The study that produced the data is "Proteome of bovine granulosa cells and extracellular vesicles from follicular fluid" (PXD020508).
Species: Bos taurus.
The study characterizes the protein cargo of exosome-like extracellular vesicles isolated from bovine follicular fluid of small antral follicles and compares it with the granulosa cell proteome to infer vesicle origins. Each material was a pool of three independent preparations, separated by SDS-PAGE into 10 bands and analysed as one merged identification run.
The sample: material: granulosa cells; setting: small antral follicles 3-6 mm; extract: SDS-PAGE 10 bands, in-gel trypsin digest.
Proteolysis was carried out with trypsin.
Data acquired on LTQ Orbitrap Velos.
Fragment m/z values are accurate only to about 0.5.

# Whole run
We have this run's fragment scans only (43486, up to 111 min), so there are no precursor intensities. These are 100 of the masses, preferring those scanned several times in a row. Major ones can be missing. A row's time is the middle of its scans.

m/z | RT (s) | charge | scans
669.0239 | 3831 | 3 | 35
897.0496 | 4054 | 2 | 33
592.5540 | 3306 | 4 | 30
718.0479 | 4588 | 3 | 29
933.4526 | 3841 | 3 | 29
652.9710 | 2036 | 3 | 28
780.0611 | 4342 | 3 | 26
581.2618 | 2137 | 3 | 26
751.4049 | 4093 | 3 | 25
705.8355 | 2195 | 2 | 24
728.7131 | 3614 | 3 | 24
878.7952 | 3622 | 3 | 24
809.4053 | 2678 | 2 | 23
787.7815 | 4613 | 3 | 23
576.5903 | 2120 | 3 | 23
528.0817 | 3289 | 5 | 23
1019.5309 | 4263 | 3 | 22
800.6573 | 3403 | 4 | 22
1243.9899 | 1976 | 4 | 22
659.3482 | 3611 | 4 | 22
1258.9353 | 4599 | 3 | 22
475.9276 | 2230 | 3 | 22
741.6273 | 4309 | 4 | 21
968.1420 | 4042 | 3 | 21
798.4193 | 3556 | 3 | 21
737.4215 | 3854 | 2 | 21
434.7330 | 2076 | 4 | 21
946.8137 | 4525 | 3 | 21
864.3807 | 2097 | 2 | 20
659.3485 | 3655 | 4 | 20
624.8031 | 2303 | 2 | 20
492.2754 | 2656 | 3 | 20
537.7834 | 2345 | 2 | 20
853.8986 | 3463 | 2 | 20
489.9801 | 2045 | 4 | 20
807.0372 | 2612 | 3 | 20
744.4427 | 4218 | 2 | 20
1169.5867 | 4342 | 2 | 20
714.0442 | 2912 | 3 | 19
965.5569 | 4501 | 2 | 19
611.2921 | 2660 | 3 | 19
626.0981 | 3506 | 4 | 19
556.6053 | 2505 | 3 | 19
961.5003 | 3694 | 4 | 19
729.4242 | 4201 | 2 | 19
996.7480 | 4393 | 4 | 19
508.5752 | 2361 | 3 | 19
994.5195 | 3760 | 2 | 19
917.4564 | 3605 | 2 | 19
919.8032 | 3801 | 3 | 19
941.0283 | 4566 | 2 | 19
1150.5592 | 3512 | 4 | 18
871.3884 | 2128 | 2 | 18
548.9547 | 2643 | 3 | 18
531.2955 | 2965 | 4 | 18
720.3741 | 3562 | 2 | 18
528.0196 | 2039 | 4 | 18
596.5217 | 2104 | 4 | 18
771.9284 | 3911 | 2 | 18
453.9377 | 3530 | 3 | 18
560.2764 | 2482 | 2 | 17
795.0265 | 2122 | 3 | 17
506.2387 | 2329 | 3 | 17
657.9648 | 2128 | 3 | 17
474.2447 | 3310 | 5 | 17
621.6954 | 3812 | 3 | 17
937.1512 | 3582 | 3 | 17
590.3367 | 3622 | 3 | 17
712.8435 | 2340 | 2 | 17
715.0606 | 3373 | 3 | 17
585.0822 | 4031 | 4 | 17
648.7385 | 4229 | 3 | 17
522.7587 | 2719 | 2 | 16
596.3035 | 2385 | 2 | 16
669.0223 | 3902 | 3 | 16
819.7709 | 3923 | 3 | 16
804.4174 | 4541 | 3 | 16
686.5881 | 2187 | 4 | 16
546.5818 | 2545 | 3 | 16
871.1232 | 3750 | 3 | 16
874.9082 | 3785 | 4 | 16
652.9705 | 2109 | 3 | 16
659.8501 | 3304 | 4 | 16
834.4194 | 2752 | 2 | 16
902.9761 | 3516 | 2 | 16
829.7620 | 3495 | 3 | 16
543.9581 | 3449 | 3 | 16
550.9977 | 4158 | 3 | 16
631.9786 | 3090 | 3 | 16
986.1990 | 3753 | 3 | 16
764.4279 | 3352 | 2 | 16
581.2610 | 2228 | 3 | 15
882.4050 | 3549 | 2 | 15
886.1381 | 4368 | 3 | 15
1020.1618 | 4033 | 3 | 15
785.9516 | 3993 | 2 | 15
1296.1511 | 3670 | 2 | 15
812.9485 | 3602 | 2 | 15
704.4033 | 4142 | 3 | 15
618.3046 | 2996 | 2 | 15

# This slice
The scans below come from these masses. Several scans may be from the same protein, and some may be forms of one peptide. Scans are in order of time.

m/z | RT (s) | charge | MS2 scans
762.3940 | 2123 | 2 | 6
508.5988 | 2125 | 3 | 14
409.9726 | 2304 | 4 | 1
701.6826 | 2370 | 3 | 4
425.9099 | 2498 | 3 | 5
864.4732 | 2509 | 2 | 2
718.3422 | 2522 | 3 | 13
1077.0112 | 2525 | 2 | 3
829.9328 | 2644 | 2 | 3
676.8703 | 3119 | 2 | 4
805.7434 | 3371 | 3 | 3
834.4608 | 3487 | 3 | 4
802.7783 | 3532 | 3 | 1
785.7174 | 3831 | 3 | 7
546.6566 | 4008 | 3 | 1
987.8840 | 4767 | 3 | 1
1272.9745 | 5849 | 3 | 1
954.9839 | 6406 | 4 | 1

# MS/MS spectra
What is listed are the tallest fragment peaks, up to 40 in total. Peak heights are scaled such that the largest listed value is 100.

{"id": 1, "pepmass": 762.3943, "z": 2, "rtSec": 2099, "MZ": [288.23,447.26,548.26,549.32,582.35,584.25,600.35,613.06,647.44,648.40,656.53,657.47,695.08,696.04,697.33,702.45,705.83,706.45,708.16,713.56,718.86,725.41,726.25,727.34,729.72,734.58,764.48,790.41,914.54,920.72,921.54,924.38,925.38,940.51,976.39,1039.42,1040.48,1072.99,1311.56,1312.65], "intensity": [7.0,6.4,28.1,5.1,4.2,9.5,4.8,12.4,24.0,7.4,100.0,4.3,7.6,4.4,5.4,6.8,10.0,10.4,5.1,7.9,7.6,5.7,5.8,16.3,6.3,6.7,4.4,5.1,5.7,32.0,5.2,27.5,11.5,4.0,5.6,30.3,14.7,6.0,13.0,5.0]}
Putative peptide: IVSGKDYNVTANSR [high]
Source protein: L-lactate dehydrogenase A chain (LDHA, P19858)
Peaks accounted for:
y12++: 656.53
y9: 1039.42
y5: 548.26
y8: 924.38
y6 or y12-H2O++: 647.44
y9 13C: 1040.48
y12: 1311.56
y11++: 613.06
y8 13C: 925.38
y13++: 705.83
y10++: 584.25
y4: 447.26
b9: 976.39
y5 13C: 549.32
y12 13C: 1312.65
b6: 600.35
b6-H2O: 582.35

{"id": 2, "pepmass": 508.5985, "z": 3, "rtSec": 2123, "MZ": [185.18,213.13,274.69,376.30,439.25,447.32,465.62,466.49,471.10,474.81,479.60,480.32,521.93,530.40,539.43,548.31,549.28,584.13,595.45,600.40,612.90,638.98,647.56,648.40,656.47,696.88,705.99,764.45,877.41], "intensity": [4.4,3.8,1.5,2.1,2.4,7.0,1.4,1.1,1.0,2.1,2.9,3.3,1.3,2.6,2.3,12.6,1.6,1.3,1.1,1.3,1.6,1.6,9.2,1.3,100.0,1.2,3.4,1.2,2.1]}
Same neutral mass as scan 1, in a different charge state and at about the same time. Recurring here: scan 1's b6, y4, y5, y12++ and y13++.
Putative peptide: IVSGKDYNVTANSR [high]
Source protein: L-lactate dehydrogenase A chain (LDHA, P19858)
Peaks accounted for:
y12++: 656.47
y5: 548.31
y12-H2O++ or y6: 647.56
y4: 447.32
a2: 185.18
b2: 213.13
y13++: 705.99
b8++: 439.25
b10++: 539.43
y3: 376.30
b8: 877.41
y5 13C: 549.28
b6: 600.40

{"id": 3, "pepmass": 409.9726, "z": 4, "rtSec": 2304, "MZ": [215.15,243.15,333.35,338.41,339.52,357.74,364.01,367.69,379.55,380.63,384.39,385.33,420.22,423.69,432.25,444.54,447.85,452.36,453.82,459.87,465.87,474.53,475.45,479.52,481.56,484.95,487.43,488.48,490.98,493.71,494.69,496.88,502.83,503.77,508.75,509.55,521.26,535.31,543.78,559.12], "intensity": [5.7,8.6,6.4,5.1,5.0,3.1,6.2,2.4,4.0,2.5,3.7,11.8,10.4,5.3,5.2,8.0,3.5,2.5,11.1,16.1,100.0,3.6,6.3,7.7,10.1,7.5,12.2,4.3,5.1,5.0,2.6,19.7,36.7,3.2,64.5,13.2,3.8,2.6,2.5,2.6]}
Putative peptide: IETM(+15.99)REKVLTSSAR [high]
Source protein: a variant or close relative of Albumin (ALB, P02769)
Peaks accounted for:
y12+++: 465.87
y13+++: 508.75
y4: 420.22
b2: 243.15
a2: 215.15
y5: 521.26

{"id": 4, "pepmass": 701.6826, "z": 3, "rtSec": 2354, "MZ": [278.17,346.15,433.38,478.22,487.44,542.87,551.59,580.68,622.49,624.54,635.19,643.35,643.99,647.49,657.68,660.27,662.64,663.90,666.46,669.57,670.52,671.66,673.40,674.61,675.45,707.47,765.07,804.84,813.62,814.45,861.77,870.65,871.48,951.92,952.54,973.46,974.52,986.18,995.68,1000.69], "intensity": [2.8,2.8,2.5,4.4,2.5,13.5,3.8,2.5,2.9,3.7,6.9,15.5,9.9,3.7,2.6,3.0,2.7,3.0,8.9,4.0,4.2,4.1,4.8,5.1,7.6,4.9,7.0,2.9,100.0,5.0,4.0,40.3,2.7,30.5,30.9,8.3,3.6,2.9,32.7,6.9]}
Putative peptide: ISYNPDQPSKPNNIESATK [high]
Source protein: Fibrinogen gamma-B chain (FGG, P12799)
Peaks accounted for:
y15++: 813.62
y16++: 870.65
y18++: 995.68
y17++: 951.92
y12++: 643.35
y15+++ or y10-NH3++: 542.87
y9: 973.46
y14++: 765.07
y13++: 707.47
b4: 478.22
y10++: 551.59
y9 13C: 974.52
b3-H2O: 346.15
y9++: 487.44

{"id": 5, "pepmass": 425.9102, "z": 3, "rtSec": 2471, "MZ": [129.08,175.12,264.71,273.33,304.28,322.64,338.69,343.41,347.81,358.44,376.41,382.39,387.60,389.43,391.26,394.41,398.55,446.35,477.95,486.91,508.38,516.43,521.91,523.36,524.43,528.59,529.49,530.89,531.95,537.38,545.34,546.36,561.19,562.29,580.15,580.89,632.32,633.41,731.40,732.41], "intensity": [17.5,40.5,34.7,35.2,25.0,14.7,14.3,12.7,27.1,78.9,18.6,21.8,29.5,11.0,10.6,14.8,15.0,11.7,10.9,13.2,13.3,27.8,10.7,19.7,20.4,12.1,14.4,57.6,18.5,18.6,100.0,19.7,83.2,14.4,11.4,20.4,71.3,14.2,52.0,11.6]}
Putative peptide: RFAADAVKLER [high]
Source protein: Transaldolase (TALDO1, Q2TBL6)
Peaks accounted for:
y4: 545.34
b5: 561.19
y6++: 358.44
b6: 632.32
b7: 731.40
y1: 175.12
y4++: 273.33
b2 or y2: 304.28
y4 13C: 546.36
a1: 129.08
y5++: 322.64
b5 13C: 562.29
b6 13C: 633.41
y9++ or b9++: 486.91
b4: 446.35
b7 13C: 732.41
b9-H2O++ or y9-H2O++: 477.95

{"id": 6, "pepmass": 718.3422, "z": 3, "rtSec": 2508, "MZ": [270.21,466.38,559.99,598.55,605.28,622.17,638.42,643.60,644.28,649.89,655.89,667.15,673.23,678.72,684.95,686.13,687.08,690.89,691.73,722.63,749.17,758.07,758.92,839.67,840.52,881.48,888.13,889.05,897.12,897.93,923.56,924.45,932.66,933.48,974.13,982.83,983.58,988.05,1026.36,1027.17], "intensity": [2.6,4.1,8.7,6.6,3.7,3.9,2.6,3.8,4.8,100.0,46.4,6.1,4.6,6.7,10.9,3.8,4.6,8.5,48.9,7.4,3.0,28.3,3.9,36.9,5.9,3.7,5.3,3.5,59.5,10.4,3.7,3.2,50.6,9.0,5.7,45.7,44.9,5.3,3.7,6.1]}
Putative peptide: TSTADYASFKVTGENDKYR [high]
Source protein: Fibrinogen gamma-B chain (FGG, P12799)
Peaks accounted for:
y15++: 897.12
y16++: 932.66
y17+++: 655.89
y17++: 982.83
y14++: 839.67
y13++: 758.07
y18+++: 684.95
y14+++: 559.99
y12++: 722.63
y3: 466.38
y7: 881.48
y10++: 605.28

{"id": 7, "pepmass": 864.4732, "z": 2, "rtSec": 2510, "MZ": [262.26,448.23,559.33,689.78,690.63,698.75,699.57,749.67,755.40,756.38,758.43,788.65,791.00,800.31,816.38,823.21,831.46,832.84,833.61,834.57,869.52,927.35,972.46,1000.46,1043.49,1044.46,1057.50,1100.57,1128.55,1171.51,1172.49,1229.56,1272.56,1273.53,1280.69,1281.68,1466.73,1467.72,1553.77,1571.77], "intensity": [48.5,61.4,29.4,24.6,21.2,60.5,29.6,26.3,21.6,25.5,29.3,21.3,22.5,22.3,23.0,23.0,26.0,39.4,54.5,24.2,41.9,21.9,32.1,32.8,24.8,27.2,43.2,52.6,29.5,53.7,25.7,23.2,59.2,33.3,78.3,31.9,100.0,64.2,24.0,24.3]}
Putative peptide: LVIITAGARQQEGESR [fairly high]
Source protein: L-lactate dehydrogenase A chain (LDHA, P19858)
Peaks accounted for:
b14: 1466.73
b12: 1280.69
b14 13C: 1467.72
y4: 448.23
y7: 833.61
y2: 262.26
b12 13C: 1281.68
y10++ or y5-H2O: 559.33
y14++: 758.43
y14-H2O++: 749.67
y9-NH3: 1043.49
y7 13C: 834.57
b15: 1553.77
y7-NH3: 816.38

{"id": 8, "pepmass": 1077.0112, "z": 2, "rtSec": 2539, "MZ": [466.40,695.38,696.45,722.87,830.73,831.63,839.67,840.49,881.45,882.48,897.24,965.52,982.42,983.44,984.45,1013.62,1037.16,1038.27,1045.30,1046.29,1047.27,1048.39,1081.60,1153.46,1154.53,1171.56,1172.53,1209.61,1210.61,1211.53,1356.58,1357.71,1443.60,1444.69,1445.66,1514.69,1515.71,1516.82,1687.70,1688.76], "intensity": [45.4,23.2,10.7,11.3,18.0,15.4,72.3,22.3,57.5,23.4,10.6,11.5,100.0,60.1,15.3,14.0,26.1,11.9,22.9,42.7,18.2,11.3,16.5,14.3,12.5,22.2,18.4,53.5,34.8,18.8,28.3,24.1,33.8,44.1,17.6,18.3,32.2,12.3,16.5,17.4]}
The same neutral mass as scan 6, at another charge. Recurring here: scan 6's y3, y7, y14++ and y15++.
Putative peptide: TSTADYASFKVTGENDKYR [high]
Source protein: Fibrinogen gamma-B chain (FGG, P12799)
Peaks accounted for:
y8: 982.42
y14++: 839.67
y8 13C: 983.44
y7: 881.45
y10: 1209.61
y3: 466.40
y10 13C: 1210.61
y12: 1443.60
y11: 1356.58
y11 13C: 1357.71
y7 13C: 882.48
y5: 695.38
b11: 1171.56
b11 13C: 1172.53
y13: 1514.69
b16 13C: 1688.76
b16: 1687.70
y9: 1081.60
b11-H2O: 1153.46
y8-NH3: 965.52
y5 13C: 696.45
y15++: 897.24

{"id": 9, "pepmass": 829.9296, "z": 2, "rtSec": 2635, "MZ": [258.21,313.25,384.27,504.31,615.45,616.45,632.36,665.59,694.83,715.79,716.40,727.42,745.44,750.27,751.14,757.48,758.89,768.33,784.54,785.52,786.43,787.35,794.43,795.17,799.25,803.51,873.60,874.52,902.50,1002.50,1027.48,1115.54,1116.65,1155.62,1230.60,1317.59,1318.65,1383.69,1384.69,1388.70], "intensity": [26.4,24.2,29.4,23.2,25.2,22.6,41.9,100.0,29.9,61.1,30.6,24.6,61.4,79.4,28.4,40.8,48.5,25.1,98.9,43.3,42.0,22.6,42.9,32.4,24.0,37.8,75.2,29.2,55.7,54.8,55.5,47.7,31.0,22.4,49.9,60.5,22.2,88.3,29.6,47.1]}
Putative peptide: AAQASDLEKIQLDEK [high]
Source protein: Transaldolase (TALDO1, Q2TBL6)
Peaks accounted for:
b13: 1383.69
y7: 873.60
y6: 745.44
y11: 1317.59
b10: 1027.48
y8: 1002.50
y10: 1230.60
y13++: 758.89
y9: 1115.54
y12: 1388.70
y14++: 794.43
y5: 632.36
y9 13C: 1116.65
y12++: 694.83
b13 13C: 1384.69
y7 13C: 874.52
y2-H2O: 258.21
b8-H2O: 768.33
y6-H2O: 727.42
y4: 504.31
b11: 1155.62
y11 13C: 1318.65

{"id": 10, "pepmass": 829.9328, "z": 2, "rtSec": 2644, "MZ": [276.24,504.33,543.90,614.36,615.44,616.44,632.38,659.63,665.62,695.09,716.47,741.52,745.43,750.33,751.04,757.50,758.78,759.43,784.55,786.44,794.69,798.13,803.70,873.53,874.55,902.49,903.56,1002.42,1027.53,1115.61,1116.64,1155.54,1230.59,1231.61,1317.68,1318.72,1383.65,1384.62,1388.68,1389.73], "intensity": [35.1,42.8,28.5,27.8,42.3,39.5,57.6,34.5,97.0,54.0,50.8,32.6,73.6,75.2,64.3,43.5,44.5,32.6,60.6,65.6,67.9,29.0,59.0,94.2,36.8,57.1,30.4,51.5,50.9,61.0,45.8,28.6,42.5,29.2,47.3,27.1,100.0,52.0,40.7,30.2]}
The same precursor as scan 9 and at about the same time. Recurring here: scan 9's y7, y8, y9, y10, y11, y12, y12++ and y14++.
Putative peptide: AAQASDLEKIQLDEK [high]
Source protein: Transaldolase (TALDO1, Q2TBL6)
Peaks accounted for:
b13: 1383.65
y7: 873.53
y6: 745.43
y14++: 794.69
b8: 786.44
y9: 1115.61
y5: 632.38
y12++: 695.09
b13 13C: 1384.62
y8: 1002.42
b10: 1027.53
y11: 1317.68
y9 13C: 1116.64
y4: 504.33
y10: 1230.59
y12: 1388.68
y7 13C: 874.55
y2: 276.24
y11++: 659.63
y12 13C: 1389.73
y10 13C: 1231.61
b11: 1155.54
b6: 543.90
y5-H2O: 614.36
y11 13C: 1318.72

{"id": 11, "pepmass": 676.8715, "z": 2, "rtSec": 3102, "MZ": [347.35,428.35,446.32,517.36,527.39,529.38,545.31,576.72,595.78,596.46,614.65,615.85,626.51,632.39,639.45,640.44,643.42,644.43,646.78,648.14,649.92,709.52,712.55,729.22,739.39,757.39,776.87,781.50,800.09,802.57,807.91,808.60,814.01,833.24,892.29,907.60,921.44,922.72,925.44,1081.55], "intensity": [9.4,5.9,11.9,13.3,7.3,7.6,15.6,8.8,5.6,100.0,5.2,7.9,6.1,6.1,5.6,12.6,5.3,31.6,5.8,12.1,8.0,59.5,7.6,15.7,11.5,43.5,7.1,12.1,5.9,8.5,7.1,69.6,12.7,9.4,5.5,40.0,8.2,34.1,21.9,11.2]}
Putative peptide: RRPEGGGGSARPR [fairly high]
Source protein: Serine/threonine-protein kinase 35 (STK35, F1MUU2)
Peaks accounted for:
b5: 596.46
y8: 757.39
b10: 925.44
y8-H2O or a8: 739.39
b11: 1081.55
y3: 428.35
y6: 643.42

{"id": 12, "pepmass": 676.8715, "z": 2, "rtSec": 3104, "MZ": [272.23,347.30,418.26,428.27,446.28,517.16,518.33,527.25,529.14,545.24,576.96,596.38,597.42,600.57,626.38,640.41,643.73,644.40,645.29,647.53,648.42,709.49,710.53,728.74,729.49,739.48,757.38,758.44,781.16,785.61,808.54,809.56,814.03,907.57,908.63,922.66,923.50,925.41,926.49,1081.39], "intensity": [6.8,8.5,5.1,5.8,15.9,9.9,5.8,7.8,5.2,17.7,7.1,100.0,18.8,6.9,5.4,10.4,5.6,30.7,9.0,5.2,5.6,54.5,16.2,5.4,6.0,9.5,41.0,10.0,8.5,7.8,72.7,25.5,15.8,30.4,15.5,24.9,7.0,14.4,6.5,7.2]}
Putative peptide: RRPEGGGGSARPR [low]
Source protein: Serine/threonine-protein kinase 35 (STK35, F1MUU2), if the peptide is right
Peaks accounted for:
b5: 596.38
y8: 757.38
b5 13C: 597.42
b10: 925.41
y8 13C: 758.44
y8-H2O or a8: 739.48
b11: 1081.39
y2: 272.23
y3: 428.27
y6-NH3: 626.38

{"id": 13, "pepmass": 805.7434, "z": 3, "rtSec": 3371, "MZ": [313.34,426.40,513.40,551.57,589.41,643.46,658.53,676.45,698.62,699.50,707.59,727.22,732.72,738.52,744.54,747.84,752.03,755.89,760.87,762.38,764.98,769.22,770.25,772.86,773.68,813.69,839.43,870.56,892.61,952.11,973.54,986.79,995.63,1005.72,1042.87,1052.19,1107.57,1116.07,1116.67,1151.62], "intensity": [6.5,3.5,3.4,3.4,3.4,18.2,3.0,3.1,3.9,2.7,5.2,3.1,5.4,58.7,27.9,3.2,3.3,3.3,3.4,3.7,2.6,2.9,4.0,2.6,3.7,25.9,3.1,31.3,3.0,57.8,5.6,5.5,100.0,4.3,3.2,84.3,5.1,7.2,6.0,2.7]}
Relative to scan 4, the neutral mass is about 312.18 Da heavier. Recurring here: scan 4's y10++, y12++, y13++, y14++, y15++, y16++, y17++ and y18++.
Putative peptide: AIQISYNPDQPSKPNNIESATK [high]
Source protein: Fibrinogen gamma-B chain (FGG, P12799)
Peaks accounted for:
y18++: 995.63
y19++: 1052.19
y17++: 952.11
y16++: 870.56
y20+++ or y7-H2O: 744.54
y15++: 813.69
y12++: 643.46
y20++: 1116.07
b3: 313.34
y9: 973.54
y13++: 707.59
b18++: 1005.72
y7: 762.38
b4: 426.40
b5: 513.40
y10++: 551.57
b6: 676.45
y14++: 764.98

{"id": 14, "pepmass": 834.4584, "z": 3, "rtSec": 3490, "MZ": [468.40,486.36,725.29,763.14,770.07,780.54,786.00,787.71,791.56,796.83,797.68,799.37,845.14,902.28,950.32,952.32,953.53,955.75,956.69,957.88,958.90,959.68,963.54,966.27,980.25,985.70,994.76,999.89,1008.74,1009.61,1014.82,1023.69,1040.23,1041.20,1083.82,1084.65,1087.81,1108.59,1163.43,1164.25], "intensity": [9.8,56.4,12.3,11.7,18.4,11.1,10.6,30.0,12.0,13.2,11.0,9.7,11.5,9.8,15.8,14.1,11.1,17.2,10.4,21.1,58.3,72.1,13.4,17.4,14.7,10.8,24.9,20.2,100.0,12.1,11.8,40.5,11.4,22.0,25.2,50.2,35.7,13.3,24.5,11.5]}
Putative peptide: (+42.01)-ATLKDQLIQNLLKEEHVPQNK [high]
Source protein: L-lactate dehydrogenase A chain (LDHA, P19858)
Peaks accounted for:
b17++: 1008.74
b16++: 958.90
y4: 486.36
y17++: 1023.69
y18++: 1087.81
y16++: 966.27
y8-NH3: 963.54
y9: 1108.59
y12++: 725.29
b20+++: 786.00
y15++: 902.28

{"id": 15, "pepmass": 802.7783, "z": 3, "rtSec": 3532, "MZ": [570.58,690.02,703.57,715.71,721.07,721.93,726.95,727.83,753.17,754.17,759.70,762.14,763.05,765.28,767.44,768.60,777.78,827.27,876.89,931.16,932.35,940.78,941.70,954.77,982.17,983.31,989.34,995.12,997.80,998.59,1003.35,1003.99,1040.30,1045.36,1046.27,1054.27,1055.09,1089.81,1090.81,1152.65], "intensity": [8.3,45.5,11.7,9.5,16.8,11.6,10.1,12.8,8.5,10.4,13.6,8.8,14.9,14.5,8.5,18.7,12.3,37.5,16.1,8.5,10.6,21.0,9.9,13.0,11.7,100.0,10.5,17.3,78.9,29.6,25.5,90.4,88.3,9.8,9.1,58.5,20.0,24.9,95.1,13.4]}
Putative peptide: NNALNQVVLWDKIVLRGDNPK [high]
Source protein: Signal peptidase complex subunit 3 (SPCS3, Q3SZU5)
Peaks accounted for:
y17++: 997.80
y18++: 1054.27
y14++: 827.27
y19++: 1089.81
y16++: 940.78
y12++: 721.07
y15++: 876.89
b10: 1152.65
y13++: 777.78
y19+++: 726.95
y10++: 570.58

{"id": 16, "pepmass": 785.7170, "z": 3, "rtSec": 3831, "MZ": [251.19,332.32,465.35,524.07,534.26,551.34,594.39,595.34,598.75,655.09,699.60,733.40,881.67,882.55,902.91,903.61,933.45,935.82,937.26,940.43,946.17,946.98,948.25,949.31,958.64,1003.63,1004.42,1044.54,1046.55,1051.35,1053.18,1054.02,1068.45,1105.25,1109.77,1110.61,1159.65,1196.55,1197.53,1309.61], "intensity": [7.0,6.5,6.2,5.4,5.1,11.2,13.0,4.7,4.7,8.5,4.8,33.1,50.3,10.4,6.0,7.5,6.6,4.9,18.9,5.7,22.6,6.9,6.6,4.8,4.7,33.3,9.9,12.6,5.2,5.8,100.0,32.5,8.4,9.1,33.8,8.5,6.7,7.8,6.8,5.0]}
Putative peptide: HLVDEPQNLIKQNC(+57.02)DQFEK [high]
Source protein: Albumin (ALB, P02769)
Peaks accounted for:
y17++: 1053.18
y14++: 881.67
y18++: 1109.77
y16++: 1003.63
y15++: 946.17
y15-H2O++: 937.26
b5: 594.39
y4: 551.34
b18++: 1105.25
y10++: 655.09
y8: 1068.45
y9: 1196.55
b2: 251.19
y9 13C: 1197.53
b10: 1159.65
b8: 933.45
b3-H2O: 332.32
b4: 465.35
b15++: 902.91
y8-NH3: 1051.35
y7: 940.43
b9++: 524.07
b9: 1046.55
y4-NH3: 534.26
y10: 1309.61
b12-H2O++: 699.60
b5 13C: 595.34
y9++: 598.75

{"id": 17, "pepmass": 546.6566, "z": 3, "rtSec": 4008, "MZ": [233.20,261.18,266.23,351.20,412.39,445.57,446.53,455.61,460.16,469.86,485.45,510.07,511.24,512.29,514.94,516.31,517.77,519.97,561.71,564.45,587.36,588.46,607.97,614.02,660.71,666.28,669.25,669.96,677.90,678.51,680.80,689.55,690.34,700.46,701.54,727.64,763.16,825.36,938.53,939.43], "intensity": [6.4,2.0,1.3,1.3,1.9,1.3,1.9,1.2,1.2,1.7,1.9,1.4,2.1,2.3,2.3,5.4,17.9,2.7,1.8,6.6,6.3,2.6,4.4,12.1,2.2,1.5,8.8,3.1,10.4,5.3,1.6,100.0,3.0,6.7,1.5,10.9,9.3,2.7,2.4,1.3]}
Putative peptide: SPVQVAQDILAALGKK [high]
Source protein: Dehydrogenase/reductase SDR family member 7B (DHRS7B, Q3T0R4)
Peaks accounted for:
y12++: 614.02
y14++: 727.64
y13++: 677.90
y13-H2O++ or y13-NH3++: 669.25
y7: 700.46
y11++: 564.45
y6: 587.36
y5: 516.31
y10-H2O++: 519.97
b8: 825.36
b9: 938.53
b5: 511.24
y7 13C: 701.54
b9 13C: 939.43

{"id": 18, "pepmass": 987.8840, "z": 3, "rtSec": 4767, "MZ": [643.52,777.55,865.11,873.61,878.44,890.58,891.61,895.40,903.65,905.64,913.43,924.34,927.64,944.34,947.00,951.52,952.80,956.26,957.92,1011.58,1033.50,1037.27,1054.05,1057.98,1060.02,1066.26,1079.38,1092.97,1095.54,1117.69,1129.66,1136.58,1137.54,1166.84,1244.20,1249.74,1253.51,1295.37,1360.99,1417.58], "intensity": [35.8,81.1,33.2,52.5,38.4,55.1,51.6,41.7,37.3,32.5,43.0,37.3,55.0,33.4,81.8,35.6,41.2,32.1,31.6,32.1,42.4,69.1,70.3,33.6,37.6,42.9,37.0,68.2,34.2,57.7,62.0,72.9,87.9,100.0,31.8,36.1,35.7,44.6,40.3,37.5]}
Putative peptide: KLGGSQEEQITNAIDKLFVLFGAEILK [fairly high]
Source protein: Transaldolase (TALDO1, Q2TBL6)
Peaks accounted for:
b21++: 1166.84
y17++: 947.00
y7: 777.55
y10: 1136.58
y8: 890.58
b24++: 1295.37
b17++: 913.43
y25++: 1360.99
y26++: 1417.58
y11: 1249.74
b12++: 643.52

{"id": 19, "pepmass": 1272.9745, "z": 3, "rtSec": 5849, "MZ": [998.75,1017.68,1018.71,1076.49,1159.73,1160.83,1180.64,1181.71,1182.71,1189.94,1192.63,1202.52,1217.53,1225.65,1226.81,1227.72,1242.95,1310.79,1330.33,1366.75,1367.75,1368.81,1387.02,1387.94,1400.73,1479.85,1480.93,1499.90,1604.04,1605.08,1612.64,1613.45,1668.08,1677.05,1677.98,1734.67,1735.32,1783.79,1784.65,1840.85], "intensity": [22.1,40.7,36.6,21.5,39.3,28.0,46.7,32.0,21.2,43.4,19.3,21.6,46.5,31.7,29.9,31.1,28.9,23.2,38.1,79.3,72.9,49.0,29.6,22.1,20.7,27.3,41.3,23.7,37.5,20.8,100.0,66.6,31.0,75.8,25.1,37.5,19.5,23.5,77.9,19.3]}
Putative peptide: HLVDEPQNLIKQN(+0.98)C(+57.02)DQFEKLGEYGFQNALIVR [very low] / HLVDEPQNLIKQNC(+57.02)DQFEKLGEYGFQN(+0.98)ALIVR [very low] / HLVDEPQNLIKQ(+0.98)NC(+57.02)DQFEKLGEYGFQNALIVR [very low] / HLVDEPQNLIKQNC(+57.02)DQ(+0.98)FEKLGEYGFQNALIVR [very low]
The site of the modification is ambiguous.
Source protein: Albumin (ALB, P02769), if the peptide is right
Peaks accounted for (first sequence):
y27++: 1612.64
y12: 1366.75
y28++: 1677.05
y12 13C: 1367.75
y10: 1180.64
y30+++: 1189.94
y9: 1017.68
b10: 1159.73
y29++: 1734.67
y10 13C: 1181.71
y31+++: 1227.72
b10 13C: 1160.83
y13: 1479.85
y25++: 1499.90
y30++: 1783.79
b23++: 1400.73
y20-H2O++: 1192.63
y31++: 1840.85

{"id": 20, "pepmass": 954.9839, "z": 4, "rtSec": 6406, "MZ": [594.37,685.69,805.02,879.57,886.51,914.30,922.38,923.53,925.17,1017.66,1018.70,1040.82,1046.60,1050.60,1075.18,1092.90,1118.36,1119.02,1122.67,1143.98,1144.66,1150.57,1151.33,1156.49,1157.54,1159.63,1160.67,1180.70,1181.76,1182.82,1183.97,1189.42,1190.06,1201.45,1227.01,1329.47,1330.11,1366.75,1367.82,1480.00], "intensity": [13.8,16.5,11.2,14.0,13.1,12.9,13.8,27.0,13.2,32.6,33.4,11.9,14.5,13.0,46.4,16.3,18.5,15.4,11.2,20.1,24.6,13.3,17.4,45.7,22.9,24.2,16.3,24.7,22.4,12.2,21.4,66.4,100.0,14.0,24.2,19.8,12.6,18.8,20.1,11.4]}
Putative peptide: HLVDEPQNLIKQNC(+57.02)DQFEKLGEYGFQNALIVR as its M+1 isotope [low] / HLVDEPQNLIKQN(+0.98)C(+57.02)DQFEKLGEYGFQNALIVR [very low]
Source protein: Albumin (ALB, P02769), if the peptide is right
Peaks accounted for (first sequence):
y30+++: 1189.42
y27+++: 1075.18
y29+++: 1156.49
y9: 1017.66
y10: 1180.70
b10: 1159.63
y10 13C: 1181.76
y12 13C: 1367.82
y19++ or b29+++: 1143.98
y22++: 1329.47
y12: 1366.75
b10 13C: 1160.67
b9: 1046.60
b22+++: 879.57
y20++: 1201.45
b5: 594.37
y22+++: 886.51
b17++: 1040.82

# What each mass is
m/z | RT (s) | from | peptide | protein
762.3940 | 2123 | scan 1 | IVSGKDYNVTANSR | LDHA
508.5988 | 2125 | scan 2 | IVSGKDYNVTANSR | LDHA
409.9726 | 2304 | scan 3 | IETM(+15.99)REKVLTSSAR | a variant or close relative of ALB
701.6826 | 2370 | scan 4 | ISYNPDQPSKPNNIESATK | FGG
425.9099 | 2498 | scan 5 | RFAADAVKLER | TALDO1
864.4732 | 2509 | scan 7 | LVIITAGARQQEGESR | LDHA
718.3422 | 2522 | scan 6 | TSTADYASFKVTGENDKYR | FGG
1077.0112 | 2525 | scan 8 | TSTADYASFKVTGENDKYR | FGG
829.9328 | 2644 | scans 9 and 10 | AAQASDLEKIQLDEK | TALDO1
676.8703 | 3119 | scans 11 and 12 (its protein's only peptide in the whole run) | RRPEGGGGSARPR | STK35 (rests on one peptide)
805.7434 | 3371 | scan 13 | AIQISYNPDQPSKPNNIESATK | FGG
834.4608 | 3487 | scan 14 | (+42.01)-ATLKDQLIQNLLKEEHVPQNK | LDHA
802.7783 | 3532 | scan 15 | NNALNQVVLWDKIVLRGDNPK | SPCS3
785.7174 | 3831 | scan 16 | HLVDEPQNLIKQNC(+57.02)DQFEK | ALB
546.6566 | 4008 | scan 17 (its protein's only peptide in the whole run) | SPVQVAQDILAALGKK | DHRS7B (rests on one peptide)
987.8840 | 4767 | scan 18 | KLGGSQEEQITNAIDKLFVLFGAEILK | TALDO1
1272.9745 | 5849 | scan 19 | HLVDEPQNLIKQN(+0.98)C(+57.02)DQFEKLGEYGFQNALIVR (only a guess) | ALB, if the peptide is right
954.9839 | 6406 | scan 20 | HLVDEPQNLIKQNC(+57.02)DQFEKLGEYGFQNALIVR as its M+1 isotope (uncertain) | ALB, if the peptide is right

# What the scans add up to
- Scans 1, 2, 7 and 14: 3 peptides of L-lactate dehydrogenase A chain (LDHA, P19858). These scans cover residues 2-22 and 77-106 of its 332 residues.
- Scans 3 and 16: 2 peptides of Albumin (ALB, P02769) or of its close relatives. Scans 19 and 20 may belong here too.
- Scans 4, 6, 8 and 13: 3 peptides of Fibrinogen gamma-B chain (FGG, P12799). These scans cover residues 87-108 and 282-300 of its 444 residues.
- Scans 5, 9, 10 and 18: 3 peptides of Transaldolase (TALDO1, Q2TBL6). These scans cover residues 71-97, 278-292 and 314-324 of its 337 residues.